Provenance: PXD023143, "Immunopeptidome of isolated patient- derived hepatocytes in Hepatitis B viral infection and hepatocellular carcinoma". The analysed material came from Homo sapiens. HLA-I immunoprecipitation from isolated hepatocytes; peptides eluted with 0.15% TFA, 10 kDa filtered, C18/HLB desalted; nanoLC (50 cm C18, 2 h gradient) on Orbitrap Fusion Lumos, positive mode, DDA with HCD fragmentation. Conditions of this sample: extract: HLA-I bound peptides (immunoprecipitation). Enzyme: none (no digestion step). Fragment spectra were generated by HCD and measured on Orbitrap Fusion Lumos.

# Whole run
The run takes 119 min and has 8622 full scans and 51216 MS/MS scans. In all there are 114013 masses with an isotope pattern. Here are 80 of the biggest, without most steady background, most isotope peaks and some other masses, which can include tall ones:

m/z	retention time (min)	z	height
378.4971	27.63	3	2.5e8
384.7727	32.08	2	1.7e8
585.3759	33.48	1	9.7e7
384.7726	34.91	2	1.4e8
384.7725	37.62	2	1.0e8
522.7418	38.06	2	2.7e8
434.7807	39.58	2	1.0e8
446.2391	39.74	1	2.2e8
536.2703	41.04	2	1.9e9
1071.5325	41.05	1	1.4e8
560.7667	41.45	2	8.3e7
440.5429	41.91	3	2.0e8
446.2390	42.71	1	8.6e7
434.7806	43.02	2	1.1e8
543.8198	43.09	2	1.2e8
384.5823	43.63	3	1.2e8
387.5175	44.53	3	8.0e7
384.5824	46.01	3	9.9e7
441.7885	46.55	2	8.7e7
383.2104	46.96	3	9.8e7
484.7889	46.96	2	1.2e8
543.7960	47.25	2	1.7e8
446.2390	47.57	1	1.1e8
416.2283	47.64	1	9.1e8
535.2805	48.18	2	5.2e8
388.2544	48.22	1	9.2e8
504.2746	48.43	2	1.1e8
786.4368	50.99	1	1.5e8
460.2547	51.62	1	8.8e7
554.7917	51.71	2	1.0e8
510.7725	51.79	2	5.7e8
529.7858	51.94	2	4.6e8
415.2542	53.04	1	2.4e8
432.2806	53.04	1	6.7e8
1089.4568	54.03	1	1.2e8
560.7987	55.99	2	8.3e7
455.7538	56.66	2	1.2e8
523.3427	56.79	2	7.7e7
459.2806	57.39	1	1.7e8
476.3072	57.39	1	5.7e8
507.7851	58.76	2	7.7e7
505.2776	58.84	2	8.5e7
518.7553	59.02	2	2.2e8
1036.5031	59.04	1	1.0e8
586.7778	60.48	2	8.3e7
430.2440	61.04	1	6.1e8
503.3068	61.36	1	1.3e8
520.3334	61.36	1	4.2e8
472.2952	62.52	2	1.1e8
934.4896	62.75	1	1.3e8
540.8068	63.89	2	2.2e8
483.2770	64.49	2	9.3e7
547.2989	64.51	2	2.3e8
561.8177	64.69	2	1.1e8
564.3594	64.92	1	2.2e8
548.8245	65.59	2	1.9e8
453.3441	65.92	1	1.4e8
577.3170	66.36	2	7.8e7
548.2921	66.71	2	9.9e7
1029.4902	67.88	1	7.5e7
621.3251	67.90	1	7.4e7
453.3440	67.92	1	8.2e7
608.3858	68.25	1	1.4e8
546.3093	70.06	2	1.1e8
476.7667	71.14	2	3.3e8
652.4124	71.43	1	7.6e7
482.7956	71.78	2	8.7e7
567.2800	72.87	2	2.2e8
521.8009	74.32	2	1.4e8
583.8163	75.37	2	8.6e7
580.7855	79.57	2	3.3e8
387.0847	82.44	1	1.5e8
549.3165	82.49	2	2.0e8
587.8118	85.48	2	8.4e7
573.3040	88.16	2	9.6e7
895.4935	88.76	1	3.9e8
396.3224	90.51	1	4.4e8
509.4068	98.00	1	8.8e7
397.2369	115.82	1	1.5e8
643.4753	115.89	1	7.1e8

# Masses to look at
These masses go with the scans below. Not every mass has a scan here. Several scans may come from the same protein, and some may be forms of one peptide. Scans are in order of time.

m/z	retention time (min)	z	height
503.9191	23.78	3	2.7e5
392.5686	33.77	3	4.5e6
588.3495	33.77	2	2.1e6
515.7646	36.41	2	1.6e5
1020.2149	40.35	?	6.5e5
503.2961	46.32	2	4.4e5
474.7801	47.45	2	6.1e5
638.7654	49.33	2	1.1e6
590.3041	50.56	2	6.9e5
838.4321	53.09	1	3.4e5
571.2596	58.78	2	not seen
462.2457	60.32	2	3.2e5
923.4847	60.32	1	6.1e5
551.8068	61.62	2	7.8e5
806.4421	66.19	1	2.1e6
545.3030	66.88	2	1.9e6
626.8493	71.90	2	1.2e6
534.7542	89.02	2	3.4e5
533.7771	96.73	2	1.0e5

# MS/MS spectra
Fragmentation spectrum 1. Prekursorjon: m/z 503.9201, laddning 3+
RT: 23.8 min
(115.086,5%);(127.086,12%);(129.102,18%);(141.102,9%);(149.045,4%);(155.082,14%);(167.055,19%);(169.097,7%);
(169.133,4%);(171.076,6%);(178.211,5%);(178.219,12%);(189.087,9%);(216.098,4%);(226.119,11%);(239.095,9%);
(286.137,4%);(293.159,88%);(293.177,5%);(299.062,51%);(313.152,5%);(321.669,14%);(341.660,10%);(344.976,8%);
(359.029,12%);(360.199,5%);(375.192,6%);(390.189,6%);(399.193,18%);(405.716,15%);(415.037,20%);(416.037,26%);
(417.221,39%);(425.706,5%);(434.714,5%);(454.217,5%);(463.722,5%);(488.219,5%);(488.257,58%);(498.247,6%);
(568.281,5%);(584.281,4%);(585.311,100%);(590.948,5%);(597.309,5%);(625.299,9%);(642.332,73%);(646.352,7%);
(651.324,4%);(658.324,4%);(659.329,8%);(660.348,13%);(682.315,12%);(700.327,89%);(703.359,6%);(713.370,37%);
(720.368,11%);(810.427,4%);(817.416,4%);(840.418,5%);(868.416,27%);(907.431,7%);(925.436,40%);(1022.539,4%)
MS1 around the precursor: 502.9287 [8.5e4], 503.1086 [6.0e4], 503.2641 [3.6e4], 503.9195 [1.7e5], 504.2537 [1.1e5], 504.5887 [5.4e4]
Labelled peaks: 127.086 -> internal GP-CO; 141.102 -> internal PA-CO; 155.082 -> internal GP; 169.097 -> internal PA; 226.119 -> internal PAG; 313.152 -> y(7)-NH3++; 321.669 -> y(7)++; 341.660 -> b(7)-H2O++; 390.189 -> b(8)-H2O++; 399.193 -> b(8)++; 405.716 -> y(9)++; 425.706 -> b(9)-H2O++; 434.714 -> b(9)++; 454.217 -> b(10)-H2O++; 488.257 -> y(5); 498.247 -> precursor-NH3+++; 568.281 -> b(6)-NH3; 625.299 -> y(7)-NH3; 642.332 -> y(7); 682.315 -> b(7)-H2O; 700.327 -> b(7); 713.370 -> y(8); 810.427 -> y(9); 840.418 -> a(9); 868.416 -> b(9); 907.431 -> b(10)-H2O; 925.436 -> b(10)
Rank 1: QAEAKGDPAGPRGEAG-(amid) (medium, 75%)

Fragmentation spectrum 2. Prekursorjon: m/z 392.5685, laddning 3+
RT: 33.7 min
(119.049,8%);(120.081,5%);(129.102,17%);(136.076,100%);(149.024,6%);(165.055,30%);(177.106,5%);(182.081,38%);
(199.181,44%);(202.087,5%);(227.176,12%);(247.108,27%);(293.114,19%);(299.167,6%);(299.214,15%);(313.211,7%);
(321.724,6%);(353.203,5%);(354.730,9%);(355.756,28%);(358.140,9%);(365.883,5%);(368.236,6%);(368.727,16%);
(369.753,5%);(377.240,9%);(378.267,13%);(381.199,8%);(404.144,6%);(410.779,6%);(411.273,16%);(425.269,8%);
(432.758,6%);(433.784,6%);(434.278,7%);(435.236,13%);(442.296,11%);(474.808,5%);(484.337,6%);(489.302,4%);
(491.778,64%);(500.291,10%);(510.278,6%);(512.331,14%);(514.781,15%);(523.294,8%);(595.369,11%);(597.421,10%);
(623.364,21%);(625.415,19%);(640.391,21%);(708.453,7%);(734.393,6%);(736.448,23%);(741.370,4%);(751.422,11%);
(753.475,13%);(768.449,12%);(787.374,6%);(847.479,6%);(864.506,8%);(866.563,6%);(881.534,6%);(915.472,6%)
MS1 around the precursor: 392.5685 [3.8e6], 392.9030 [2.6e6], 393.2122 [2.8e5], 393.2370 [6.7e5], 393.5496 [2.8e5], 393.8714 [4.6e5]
Labelled peaks: 136.076 -> Imm-Y; 182.081 -> y(1); 199.181 -> a(2); 227.176 -> b(2); 293.114 -> y(2)-NH3; 313.211 -> b(5)++; 369.753 -> b(6)++; 425.269 -> b(7)-NH3++; 433.784 -> b(7)++; 489.302 -> b(8)-NH3++; 512.331 -> internal LKRN; 523.294 -> y(8)-NH3++; 597.421 -> a(5); 625.415 -> b(5); 866.563 -> b(7)
Rank 1: ILKRNIQQY (high, 98%)
From: cAMP-dependent protein kinase type I-alpha regulatory subunit (PRKAR1A, P10644)

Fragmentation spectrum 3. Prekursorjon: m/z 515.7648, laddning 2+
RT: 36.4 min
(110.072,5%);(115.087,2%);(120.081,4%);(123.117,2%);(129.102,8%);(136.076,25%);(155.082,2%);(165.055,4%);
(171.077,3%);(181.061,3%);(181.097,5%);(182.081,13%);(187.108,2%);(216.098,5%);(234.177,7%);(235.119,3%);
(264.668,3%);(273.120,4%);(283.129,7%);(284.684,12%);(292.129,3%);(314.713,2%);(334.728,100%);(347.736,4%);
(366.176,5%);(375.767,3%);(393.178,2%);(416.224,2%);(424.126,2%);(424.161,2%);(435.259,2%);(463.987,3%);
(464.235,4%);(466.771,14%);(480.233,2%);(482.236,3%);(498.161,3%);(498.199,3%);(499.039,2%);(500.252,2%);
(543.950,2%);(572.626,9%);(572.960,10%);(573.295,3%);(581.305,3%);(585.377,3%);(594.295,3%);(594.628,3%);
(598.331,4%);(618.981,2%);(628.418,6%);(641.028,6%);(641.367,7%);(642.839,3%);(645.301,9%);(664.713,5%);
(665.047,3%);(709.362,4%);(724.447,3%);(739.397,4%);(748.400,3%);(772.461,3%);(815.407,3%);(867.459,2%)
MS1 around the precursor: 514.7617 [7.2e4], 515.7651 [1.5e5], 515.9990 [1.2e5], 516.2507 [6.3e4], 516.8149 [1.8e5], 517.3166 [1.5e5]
Labelled peaks: 136.076 -> Imm-Y; 182.081 -> y(1); 283.129 -> y(2); 292.129 -> b(2); 393.178 -> y(3)-H2O; 416.224 -> b(7)-H2O++; 739.397 -> y(6); 748.400 -> b(6); 867.459 -> y(7)
Rank 1: YQKSLQTY (low, 60%)
From: CLIP-associating protein 2 (CLASP2, O75122), if the peptide is right

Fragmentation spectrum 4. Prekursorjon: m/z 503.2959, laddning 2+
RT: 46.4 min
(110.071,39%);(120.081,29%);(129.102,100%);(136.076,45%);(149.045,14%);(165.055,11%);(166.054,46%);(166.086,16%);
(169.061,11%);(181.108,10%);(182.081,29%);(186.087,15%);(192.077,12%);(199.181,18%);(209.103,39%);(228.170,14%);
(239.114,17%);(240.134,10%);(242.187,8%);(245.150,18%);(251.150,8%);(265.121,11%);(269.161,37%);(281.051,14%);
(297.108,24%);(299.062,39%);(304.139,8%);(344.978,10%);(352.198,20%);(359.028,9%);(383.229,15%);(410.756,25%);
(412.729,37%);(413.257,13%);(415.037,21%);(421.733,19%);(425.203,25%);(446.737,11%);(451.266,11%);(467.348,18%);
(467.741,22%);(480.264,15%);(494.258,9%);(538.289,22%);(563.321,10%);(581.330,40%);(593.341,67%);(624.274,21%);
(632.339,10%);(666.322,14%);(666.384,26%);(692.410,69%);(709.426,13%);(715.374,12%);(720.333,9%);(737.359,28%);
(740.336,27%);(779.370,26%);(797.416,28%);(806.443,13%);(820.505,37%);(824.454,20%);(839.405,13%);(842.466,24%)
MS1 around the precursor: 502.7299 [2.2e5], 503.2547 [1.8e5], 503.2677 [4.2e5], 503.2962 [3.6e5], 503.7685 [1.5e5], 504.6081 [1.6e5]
Labelled peaks: 120.081 -> Imm-F; 166.086 -> y(1); 169.061 -> b(2)-NH3; 186.087 -> b(2); 410.756 -> y(7)++; 593.341 -> y(5); 692.410 -> y(6); 820.505 -> y(7)
Rank 1: GQKVGTLRF (high, 98%)
From: CAP-Gly domain-containing linker protein 4 (CLIP4, Q8N3C7)

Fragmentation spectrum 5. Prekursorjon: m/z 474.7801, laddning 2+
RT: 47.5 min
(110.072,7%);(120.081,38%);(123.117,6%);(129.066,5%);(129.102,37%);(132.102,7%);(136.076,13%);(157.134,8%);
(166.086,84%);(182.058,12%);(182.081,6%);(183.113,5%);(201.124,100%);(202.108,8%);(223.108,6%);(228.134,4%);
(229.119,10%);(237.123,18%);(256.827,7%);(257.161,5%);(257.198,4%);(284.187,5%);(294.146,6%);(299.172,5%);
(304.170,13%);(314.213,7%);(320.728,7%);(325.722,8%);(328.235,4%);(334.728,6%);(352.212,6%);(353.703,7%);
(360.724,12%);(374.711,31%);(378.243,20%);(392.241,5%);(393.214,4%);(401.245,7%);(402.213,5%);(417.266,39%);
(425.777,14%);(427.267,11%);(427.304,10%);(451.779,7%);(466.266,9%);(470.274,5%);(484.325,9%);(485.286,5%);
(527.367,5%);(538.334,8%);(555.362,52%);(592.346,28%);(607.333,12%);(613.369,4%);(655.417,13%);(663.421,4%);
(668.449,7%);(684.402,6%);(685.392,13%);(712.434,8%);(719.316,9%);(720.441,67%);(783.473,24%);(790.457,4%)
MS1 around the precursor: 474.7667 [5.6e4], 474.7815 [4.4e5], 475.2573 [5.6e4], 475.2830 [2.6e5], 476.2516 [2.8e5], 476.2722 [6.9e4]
Labelled peaks: 120.081 -> Imm-F; 129.066 -> internal GA; 166.086 -> y(1); 201.124 -> a(2); 228.134 -> internal AVG; 229.119 -> b(2); 237.123 -> y(2); 257.198 -> internal KK; 294.146 -> y(3); 299.172 -> internal AVGA; 328.235 -> internal KKA; 352.212 -> y(7)-NH3++; 360.724 -> y(7)++; 392.241 -> b(8)++; 393.214 -> y(4); 417.266 -> y(8)++; 427.304 -> internal KKAV; 466.266 -> precursor-NH3++; 538.334 -> b(5)-H2O; 592.346 -> y(6); 655.417 -> b(6); 712.434 -> b(7); 720.441 -> y(7); 783.473 -> b(8)
Rank 1: DIKKAVGAF (high, 99%)
From: Parvalbumin alpha (PVALB, P20472)

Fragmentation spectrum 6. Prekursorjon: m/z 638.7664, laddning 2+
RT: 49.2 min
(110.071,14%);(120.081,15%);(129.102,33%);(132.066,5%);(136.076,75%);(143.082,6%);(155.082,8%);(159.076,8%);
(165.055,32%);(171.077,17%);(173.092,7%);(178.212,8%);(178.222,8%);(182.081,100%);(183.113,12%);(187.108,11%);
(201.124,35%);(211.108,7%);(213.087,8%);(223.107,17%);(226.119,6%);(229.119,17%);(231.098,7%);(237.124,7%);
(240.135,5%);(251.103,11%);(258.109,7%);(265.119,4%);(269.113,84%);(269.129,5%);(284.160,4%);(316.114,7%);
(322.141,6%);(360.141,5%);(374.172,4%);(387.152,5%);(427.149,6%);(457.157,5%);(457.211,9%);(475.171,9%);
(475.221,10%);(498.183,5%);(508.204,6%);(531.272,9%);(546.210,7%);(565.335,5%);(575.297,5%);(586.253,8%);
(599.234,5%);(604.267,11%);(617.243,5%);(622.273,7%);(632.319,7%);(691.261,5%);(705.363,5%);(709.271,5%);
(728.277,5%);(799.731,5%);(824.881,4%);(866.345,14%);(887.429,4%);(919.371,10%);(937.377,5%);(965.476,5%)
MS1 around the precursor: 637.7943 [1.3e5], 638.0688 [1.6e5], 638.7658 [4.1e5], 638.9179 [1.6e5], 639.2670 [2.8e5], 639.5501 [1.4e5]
Labelled peaks: 136.076 -> Imm-Y; 143.082 -> internal AA; 159.076 -> internal AS; 182.081 -> y(1); 201.124 -> a(2); 211.108 -> b(2)-H2O; 213.087 -> internal TE-H2O; 229.119 -> b(2); 231.098 -> internal TE; 237.124 -> internal YT-CO; 251.103 -> y(2)-H2O; 258.109 -> internal DAA; 265.119 -> internal YT; 269.113 -> y(2); 316.114 -> internal EDA; 322.141 -> y(3)-H2O; 360.141 -> internal TEE; 374.172 -> b(3)-H2O; 387.152 -> internal EDAA; 475.171 -> internal TEED; 475.221 -> b(4)-H2O; 508.204 -> y(5)-H2O; 604.267 -> b(5)-H2O; 622.273 -> b(5); 866.345 -> b(7); 919.371 -> b(8)-H2O; 937.377 -> b(8)
Rank 1: EVYTEEDAASY (high, 98%)
From: cAMP-dependent protein kinase type I-alpha regulatory subunit (PRKAR1A, P10644)

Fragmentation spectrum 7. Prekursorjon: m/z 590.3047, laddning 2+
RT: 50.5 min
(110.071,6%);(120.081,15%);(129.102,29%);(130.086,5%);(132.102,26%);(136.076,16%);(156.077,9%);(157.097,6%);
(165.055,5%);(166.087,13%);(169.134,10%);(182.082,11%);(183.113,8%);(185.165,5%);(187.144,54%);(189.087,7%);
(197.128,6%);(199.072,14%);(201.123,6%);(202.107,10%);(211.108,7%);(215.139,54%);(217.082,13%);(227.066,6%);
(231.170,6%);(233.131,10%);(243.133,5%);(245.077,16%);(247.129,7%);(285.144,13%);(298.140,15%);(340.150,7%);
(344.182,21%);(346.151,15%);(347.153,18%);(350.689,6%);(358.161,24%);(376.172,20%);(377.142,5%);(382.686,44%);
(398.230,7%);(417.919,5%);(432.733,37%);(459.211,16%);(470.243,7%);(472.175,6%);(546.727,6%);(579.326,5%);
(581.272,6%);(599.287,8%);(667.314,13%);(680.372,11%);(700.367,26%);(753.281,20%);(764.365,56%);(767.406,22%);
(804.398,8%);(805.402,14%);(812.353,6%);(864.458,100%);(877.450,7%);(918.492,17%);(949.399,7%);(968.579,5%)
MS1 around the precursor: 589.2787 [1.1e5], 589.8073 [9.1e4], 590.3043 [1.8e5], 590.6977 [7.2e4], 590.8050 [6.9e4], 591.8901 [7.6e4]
Labelled peaks: 136.076 -> Imm-Y; 182.082 -> y(1); 189.087 -> a(2); 199.072 -> b(2)-H2O; 217.082 -> b(2); 298.140 -> b(3)-H2O; 432.733 -> y(8)++; 579.326 -> y(5); 680.372 -> y(6); 767.406 -> y(7); 864.458 -> y(8)
Rank 1: DTVPSTARIGY (high, 99%)
From: Transmembrane protein 176B (TMEM176B, Q3YBM2)

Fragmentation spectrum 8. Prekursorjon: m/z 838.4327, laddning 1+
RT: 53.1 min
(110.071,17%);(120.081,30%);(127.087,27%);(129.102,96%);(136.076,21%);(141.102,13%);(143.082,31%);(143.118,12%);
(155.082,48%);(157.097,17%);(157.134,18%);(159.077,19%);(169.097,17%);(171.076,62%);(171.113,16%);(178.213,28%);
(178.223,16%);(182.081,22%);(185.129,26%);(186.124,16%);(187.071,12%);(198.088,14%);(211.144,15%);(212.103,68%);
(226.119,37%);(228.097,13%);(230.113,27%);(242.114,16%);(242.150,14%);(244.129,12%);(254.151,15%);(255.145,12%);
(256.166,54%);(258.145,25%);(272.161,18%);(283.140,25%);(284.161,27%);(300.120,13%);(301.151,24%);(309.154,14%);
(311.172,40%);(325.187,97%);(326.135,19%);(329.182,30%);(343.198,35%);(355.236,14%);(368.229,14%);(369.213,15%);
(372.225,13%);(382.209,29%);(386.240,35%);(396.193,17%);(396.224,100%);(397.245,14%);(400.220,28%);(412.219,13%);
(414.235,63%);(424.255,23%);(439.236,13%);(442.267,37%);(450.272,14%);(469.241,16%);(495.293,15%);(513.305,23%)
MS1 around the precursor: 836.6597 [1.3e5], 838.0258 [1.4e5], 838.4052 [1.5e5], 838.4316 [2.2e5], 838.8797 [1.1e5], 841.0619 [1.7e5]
Labelled peaks: 136.076 -> Imm-Y; 157.134 -> a(2); 182.081 -> y(1); 185.129 -> b(2); 212.103 -> internal ASA-H2O; 226.119 -> internal VSG-H2O; 230.113 -> internal ASA; 244.129 -> internal VSG; 254.151 -> internal LAS-H2O; 256.166 -> b(3); 258.145 -> internal SAV; 272.161 -> internal LAS; 325.187 -> b(4)-H2O; 326.135 -> y(3); 329.182 -> internal ASAV; 343.198 -> b(4); 386.240 -> a(5); 396.224 -> b(5)-H2O; 414.235 -> b(5); 495.293 -> b(6)-H2O; 513.305 -> b(6)
Rank 1: ALASAVSGY (fairly high, 95%)
From: Valine--tRNA ligase (VARS1, P26640)

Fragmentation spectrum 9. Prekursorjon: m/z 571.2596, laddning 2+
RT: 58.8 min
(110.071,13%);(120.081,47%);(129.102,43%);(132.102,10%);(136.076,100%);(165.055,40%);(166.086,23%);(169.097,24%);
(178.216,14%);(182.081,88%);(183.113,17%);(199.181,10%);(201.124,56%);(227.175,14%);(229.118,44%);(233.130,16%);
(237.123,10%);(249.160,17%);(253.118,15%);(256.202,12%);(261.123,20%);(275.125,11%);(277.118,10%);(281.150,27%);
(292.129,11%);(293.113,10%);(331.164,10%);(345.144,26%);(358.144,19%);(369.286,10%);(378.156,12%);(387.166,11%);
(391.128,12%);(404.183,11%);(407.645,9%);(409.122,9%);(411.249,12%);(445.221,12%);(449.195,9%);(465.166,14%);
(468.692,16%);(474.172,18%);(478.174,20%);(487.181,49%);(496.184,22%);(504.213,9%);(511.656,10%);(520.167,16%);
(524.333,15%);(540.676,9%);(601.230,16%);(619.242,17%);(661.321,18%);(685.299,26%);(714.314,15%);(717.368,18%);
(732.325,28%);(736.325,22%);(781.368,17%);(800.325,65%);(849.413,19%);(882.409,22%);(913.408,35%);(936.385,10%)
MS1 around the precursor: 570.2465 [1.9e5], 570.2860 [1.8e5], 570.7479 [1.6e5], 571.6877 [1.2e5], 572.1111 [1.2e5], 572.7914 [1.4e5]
Labelled peaks: 136.076 -> Imm-Y; 182.081 -> y(1); 201.124 -> a(2); 229.118 -> b(2); 281.150 -> y(2); 358.144 -> b(3)-H2O; 391.128 -> internal M(ox)EN; 504.213 -> internal M(ox)ENI; 601.230 -> b(5)-H2O; 619.242 -> b(5); 714.314 -> b(6)-H2O; 732.325 -> b(6)
Rank 1: EVM(ox)ENIEVY (fairly high, 90%)
From: 52 kDa repressor of the inhibitor of the protein kinase (THAP12, O43422)

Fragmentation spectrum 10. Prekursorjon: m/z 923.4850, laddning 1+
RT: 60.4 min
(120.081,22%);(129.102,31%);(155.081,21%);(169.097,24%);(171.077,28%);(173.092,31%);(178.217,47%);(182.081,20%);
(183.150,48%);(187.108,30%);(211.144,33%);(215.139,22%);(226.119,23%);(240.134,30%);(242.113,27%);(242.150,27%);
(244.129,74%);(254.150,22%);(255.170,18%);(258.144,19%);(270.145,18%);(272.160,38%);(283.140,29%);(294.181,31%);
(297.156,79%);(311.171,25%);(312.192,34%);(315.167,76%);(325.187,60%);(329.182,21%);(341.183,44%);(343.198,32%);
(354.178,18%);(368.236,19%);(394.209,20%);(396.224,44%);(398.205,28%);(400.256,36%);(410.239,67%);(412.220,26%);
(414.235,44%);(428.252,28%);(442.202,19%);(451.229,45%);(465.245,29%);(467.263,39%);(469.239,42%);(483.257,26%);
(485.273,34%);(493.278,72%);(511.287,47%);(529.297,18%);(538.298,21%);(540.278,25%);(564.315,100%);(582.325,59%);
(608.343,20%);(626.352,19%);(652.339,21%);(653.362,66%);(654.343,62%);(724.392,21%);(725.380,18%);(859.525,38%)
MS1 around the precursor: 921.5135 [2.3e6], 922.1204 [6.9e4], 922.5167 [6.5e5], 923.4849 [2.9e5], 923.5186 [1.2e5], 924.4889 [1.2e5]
Labelled peaks: 182.081 -> y(1); 187.108 -> b(2); 258.144 -> b(3); 315.167 -> b(4); 400.256 -> a(5); 410.239 -> b(5)-H2O; 428.252 -> b(5); 511.287 -> b(6)-H2O; 529.297 -> b(6); 582.325 -> b(7)-H2O; 653.362 -> b(8)-H2O; 724.392 -> b(9)-H2O
Rank 1: SVAGLTAAAY (high, 98%)
From: NADH dehydrogenase [ubiquinone] 1 alpha subcomplex subunit 11 (NDUFA11, Q86Y39)

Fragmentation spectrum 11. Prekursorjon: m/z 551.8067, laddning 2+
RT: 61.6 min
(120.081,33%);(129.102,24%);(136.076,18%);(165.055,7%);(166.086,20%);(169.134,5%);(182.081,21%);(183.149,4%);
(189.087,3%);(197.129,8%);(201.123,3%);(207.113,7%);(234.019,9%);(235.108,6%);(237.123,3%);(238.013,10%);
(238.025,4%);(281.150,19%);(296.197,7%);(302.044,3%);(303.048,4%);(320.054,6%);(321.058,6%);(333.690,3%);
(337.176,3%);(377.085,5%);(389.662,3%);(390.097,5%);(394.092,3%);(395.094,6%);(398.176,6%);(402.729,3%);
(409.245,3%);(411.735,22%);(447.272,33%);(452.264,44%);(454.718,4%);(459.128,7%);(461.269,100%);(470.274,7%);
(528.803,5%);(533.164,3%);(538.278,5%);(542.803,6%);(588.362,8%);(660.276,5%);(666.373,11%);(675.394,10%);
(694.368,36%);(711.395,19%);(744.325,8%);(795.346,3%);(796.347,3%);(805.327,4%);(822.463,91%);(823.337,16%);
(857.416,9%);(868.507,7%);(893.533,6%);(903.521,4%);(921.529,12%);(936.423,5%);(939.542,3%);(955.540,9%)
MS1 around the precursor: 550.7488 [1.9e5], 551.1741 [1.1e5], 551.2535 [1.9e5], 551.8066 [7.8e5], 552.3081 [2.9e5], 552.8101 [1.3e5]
Labelled peaks: 120.081 -> Imm-F; 136.076 -> Imm-Y; 182.081 -> y(1); 207.113 -> a(2); 235.108 -> b(2); 281.150 -> y(2); 402.729 -> b(7)-H2O++; 409.245 -> y(3); 411.735 -> b(7)++; 452.264 -> b(8)-H2O++; 461.269 -> b(8)++; 538.278 -> b(4); 542.803 -> precursor-H2O++; 666.373 -> a(6); 694.368 -> b(6); 822.463 -> b(7); 868.507 -> y(7); 893.533 -> a(8); 903.521 -> b(8)-H2O; 921.529 -> b(8); 955.540 -> y(8)
Rank 1: FSFRGVKVY (high, 99%)
From: Furin (FURIN, P09958)

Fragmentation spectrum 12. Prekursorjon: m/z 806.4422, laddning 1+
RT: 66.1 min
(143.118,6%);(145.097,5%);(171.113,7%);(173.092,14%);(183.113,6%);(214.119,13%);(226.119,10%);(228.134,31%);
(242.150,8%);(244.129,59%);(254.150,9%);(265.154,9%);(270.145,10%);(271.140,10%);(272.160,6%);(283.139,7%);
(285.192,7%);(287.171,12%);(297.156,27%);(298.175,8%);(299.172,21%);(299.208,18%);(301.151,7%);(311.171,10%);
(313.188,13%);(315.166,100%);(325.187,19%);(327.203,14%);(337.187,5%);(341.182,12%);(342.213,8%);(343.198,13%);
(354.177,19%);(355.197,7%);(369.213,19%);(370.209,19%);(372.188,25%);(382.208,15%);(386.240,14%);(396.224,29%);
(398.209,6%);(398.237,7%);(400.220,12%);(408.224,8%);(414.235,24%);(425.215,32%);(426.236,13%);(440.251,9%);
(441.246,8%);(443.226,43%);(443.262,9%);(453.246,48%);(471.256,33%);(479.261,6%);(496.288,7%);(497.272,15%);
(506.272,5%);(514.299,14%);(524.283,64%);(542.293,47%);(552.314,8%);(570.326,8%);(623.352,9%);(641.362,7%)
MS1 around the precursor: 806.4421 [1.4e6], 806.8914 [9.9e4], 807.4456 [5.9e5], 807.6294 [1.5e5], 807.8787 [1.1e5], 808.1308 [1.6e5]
Labelled peaks: 143.118 -> internal AV-CO; 145.097 -> a(2); 171.113 -> internal AV; 173.092 -> b(2); 214.119 -> internal AAA; 228.134 -> internal AVG; 242.150 -> internal AAV; 244.129 -> b(3); 265.154 -> y(2); 287.171 -> a(4); 297.156 -> b(4)-H2O; 299.172 -> internal AAVG; 313.188 -> internal AAAV; 315.166 -> b(4); 327.203 -> internal VGAV; 386.240 -> a(5); 396.224 -> b(5)-H2O; 414.235 -> b(5); 443.262 -> a(6); 453.246 -> b(6)-H2O; 471.256 -> b(6); 514.299 -> a(7); 524.283 -> b(7)-H2O; 542.293 -> b(7); 623.352 -> b(8)-H2O; 641.362 -> b(8)
Rank 1: TAAAVGAVF (high, 98%)
From: NADH dehydrogenase [ubiquinone] 1 alpha subcomplex subunit 11 (NDUFA11, Q86Y39)

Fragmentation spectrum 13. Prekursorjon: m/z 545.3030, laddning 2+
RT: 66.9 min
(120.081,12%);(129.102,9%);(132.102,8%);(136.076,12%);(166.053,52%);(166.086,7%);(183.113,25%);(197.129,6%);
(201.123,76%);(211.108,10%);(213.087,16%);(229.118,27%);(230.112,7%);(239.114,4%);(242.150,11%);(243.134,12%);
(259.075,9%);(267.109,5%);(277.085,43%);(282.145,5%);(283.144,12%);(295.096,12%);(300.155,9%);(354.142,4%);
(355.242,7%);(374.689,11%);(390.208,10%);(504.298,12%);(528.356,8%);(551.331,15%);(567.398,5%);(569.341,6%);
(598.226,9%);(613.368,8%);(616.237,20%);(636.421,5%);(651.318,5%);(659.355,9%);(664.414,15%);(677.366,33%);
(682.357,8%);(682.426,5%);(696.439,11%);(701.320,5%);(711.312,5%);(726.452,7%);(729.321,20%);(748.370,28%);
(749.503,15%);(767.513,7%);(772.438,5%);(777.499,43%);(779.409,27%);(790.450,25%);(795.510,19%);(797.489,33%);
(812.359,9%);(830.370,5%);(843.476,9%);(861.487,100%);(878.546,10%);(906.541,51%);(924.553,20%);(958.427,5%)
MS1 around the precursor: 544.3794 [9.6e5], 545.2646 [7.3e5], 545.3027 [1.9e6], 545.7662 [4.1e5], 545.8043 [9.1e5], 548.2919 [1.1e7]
Labelled peaks: 166.053 -> y(1); 201.123 -> a(2); 211.108 -> b(2)-H2O; 229.118 -> b(2); 243.134 -> internal LE; 277.085 -> y(2)-H2O; 282.145 -> b(3)-H2O; 295.096 -> y(2); 300.155 -> b(3); 551.331 -> b(5)-H2O; 569.341 -> b(5); 613.368 -> y(5)-CH4SO; 659.355 -> y(5)-H2O; 664.414 -> b(6)-H2O; 677.366 -> y(5); 682.426 -> b(6); 726.452 -> y(6)-CH4SO; 767.513 -> a(7); 772.438 -> y(6)-H2O; 777.499 -> b(7)-H2O; 790.450 -> y(6); 795.510 -> b(7); 797.489 -> y(7)-CH4SO; 843.476 -> y(7)-H2O; 861.487 -> y(7); 906.541 -> b(8)-H2O; 924.553 -> b(8)
Rank 1: EVAIRLLEM(ox) (high, 99%)
From: Kinase suppressor of Ras 1 (KSR1, Q8IVT5)

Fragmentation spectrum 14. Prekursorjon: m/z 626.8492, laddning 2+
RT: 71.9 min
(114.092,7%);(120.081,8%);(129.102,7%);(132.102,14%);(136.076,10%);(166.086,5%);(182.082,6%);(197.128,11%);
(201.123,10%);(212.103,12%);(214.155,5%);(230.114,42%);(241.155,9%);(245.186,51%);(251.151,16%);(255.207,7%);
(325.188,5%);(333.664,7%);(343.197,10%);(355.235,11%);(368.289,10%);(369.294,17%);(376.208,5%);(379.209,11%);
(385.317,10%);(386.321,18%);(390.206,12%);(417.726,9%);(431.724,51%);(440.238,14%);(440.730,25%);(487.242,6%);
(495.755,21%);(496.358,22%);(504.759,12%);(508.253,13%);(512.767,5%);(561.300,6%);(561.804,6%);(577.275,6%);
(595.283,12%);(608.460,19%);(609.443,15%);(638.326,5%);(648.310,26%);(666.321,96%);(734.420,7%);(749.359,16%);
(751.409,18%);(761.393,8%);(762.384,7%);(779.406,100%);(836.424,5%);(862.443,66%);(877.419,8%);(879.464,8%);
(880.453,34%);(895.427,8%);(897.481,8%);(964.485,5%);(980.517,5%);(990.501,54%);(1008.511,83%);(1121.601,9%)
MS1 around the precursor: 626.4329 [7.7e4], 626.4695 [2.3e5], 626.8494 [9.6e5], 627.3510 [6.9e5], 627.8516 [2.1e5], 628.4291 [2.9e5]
Labelled peaks: 114.092 -> y(1)-H2O; 132.102 -> y(1); 212.103 -> internal TQ-H2O; 230.114 -> internal TQ; 245.186 -> y(2); 251.151 -> b(2); 325.188 -> internal LTQ-H2O; 333.664 -> b(6)++; 343.197 -> internal LTQ; 355.235 -> y(3)-H2O; 379.209 -> b(3); 390.206 -> b(7)++; 431.724 -> b(8)-H2O++; 440.730 -> b(8)++; 495.755 -> b(9)-H2O++; 504.759 -> b(9)++; 508.253 -> b(4); 561.300 -> b(10)++; 561.804 -> b(10)++ M+1; 577.275 -> b(5)-H2O; 595.283 -> b(5); 638.326 -> a(6); 648.310 -> b(6)-H2O; 666.321 -> b(6); 751.409 -> a(7); 761.393 -> b(7)-H2O; 762.384 -> b(7)-NH3; 779.406 -> b(7); 862.443 -> b(8)-H2O; 880.453 -> b(8); 980.517 -> a(9); 990.501 -> b(9)-H2O; 1008.511 -> b(9); 1121.601 -> b(10)
Rank 1: IHQESALTQLL (high, 99%)
From: Transmembrane protein 176B (TMEM176B, Q3YBM2)

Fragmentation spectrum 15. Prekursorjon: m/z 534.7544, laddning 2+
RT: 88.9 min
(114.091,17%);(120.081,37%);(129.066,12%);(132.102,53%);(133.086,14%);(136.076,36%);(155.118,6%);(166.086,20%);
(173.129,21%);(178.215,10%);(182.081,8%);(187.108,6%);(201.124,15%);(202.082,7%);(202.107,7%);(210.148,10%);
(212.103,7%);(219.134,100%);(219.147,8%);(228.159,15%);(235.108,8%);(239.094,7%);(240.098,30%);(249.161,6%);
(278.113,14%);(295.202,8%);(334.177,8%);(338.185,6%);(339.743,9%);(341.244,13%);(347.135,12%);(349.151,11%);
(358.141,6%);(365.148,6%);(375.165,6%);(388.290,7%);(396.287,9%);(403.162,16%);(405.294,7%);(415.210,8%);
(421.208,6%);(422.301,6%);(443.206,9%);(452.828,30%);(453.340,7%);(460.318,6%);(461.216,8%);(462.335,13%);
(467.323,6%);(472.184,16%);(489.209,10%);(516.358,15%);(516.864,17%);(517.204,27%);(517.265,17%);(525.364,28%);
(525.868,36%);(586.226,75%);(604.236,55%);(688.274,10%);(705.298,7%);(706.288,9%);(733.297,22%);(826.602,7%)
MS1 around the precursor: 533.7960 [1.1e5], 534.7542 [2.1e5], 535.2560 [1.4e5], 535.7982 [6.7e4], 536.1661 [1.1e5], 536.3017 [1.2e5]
Labelled peaks: 114.091 -> y(1)-H2O; 120.081 -> Imm-F; 132.102 -> y(1); 136.076 -> Imm-Y; 187.108 -> internal VS; 201.124 -> y(2)-H2O; 202.082 -> internal NS; 212.103 -> a(2); 219.134 -> y(2); 235.108 -> internal SF; 240.098 -> b(2); 278.113 -> internal YN; 334.177 -> internal SFV; 347.135 -> internal YNS-H2O; 349.151 -> internal NSF; 365.148 -> internal YNS; 375.165 -> a(3); 403.162 -> b(3); 421.208 -> internal SFVS; 489.209 -> a(4); 517.204 -> b(4); 586.226 -> b(5)-H2O; 604.236 -> b(5); 733.297 -> b(6)-H2O
Rank 1: (pyro)-QQYNSFVSL (high, 99%)
From: cAMP-dependent protein kinase type I-alpha regulatory subunit (PRKAR1A, P10644)

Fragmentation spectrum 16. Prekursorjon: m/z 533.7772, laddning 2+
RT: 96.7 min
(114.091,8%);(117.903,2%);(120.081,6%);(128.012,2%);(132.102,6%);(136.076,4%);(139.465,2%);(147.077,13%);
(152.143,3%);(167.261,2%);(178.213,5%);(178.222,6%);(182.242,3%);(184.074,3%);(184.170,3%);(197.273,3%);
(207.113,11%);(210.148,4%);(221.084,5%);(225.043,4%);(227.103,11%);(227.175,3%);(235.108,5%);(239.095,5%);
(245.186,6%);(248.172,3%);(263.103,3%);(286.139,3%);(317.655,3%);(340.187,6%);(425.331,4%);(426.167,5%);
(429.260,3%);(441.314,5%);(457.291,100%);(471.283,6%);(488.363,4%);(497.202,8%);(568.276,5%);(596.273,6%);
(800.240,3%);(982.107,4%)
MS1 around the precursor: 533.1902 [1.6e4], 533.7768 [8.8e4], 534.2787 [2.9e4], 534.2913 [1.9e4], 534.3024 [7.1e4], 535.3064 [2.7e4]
Labelled peaks: 114.091 -> y(1)-H2O; 120.081 -> Imm-F; 132.102 -> y(1); 136.076 -> Imm-Y; 207.113 -> a(2); 227.175 -> y(2)-H2O; 235.108 -> b(2); 245.186 -> y(2); 471.283 -> y(4); 497.202 -> b(4); 568.276 -> a(5); 596.273 -> b(5)
Rank 1: AYFDVPELI (high, 99%)
From: CAP-Gly domain-containing linker protein 4 (CLIP4, Q8N3C7)

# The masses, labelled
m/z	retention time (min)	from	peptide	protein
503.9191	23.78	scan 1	QAEAKGDPAGPRGEAG-(amid) (uncertain)	-
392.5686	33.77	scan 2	ILKRNIQQY	PRKAR1A
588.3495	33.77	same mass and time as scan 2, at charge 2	ILKRNIQQY	PRKAR1A
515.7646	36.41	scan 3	YQKSLQTY (uncertain)	CLASP2, if the peptide is right
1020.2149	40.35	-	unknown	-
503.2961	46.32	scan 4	GQKVGTLRF	CLIP4
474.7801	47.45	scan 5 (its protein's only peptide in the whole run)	DIKKAVGAF	PVALB (rests on one peptide)
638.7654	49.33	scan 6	EVYTEEDAASY	PRKAR1A
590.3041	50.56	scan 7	DTVPSTARIGY	TMEM176B
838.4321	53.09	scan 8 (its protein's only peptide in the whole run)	ALASAVSGY	VARS1 (rests on one peptide)
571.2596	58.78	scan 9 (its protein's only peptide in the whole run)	EVM(ox)ENIEVY	THAP12 (rests on one peptide)
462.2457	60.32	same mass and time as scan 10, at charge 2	SVAGLTAAAY	NDUFA11
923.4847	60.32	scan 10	SVAGLTAAAY	NDUFA11
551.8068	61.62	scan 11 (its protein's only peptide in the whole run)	FSFRGVKVY	FURIN (rests on one peptide)
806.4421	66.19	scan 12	TAAAVGAVF	NDUFA11
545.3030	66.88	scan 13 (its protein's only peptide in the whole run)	EVAIRLLEM(ox)	KSR1 (rests on one peptide)
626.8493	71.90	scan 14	IHQESALTQLL	TMEM176B
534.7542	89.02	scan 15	(pyro)-QQYNSFVSL	PRKAR1A
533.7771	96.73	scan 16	AYFDVPELI	CLIP4

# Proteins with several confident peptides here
- Scans 2, 6 and 15: 3 peptides of cAMP-dependent protein kinase type I-alpha regulatory subunit (PRKAR1A, P10644). These scans cover residues 103-113 and 365-379 of its 381 residues.
- Scans 4 and 16: 2 peptides of CAP-Gly domain-containing linker protein 4 (CLIP4, Q8N3C7). These scans cover residues 158-166 and 293-301 of its 705 residues.
- Scans 7 and 14: 2 peptides of Transmembrane protein 176B (TMEM176B, Q3YBM2). These scans cover residues 27-37 and 52-62 of its 270 residues.
- Scans 10 and 12: 2 peptides of NADH dehydrogenase [ubiquinone] 1 alpha subcomplex subunit 11 (NDUFA11, Q86Y39). These scans cover residues 30-39 and 62-70 of its 141 residues.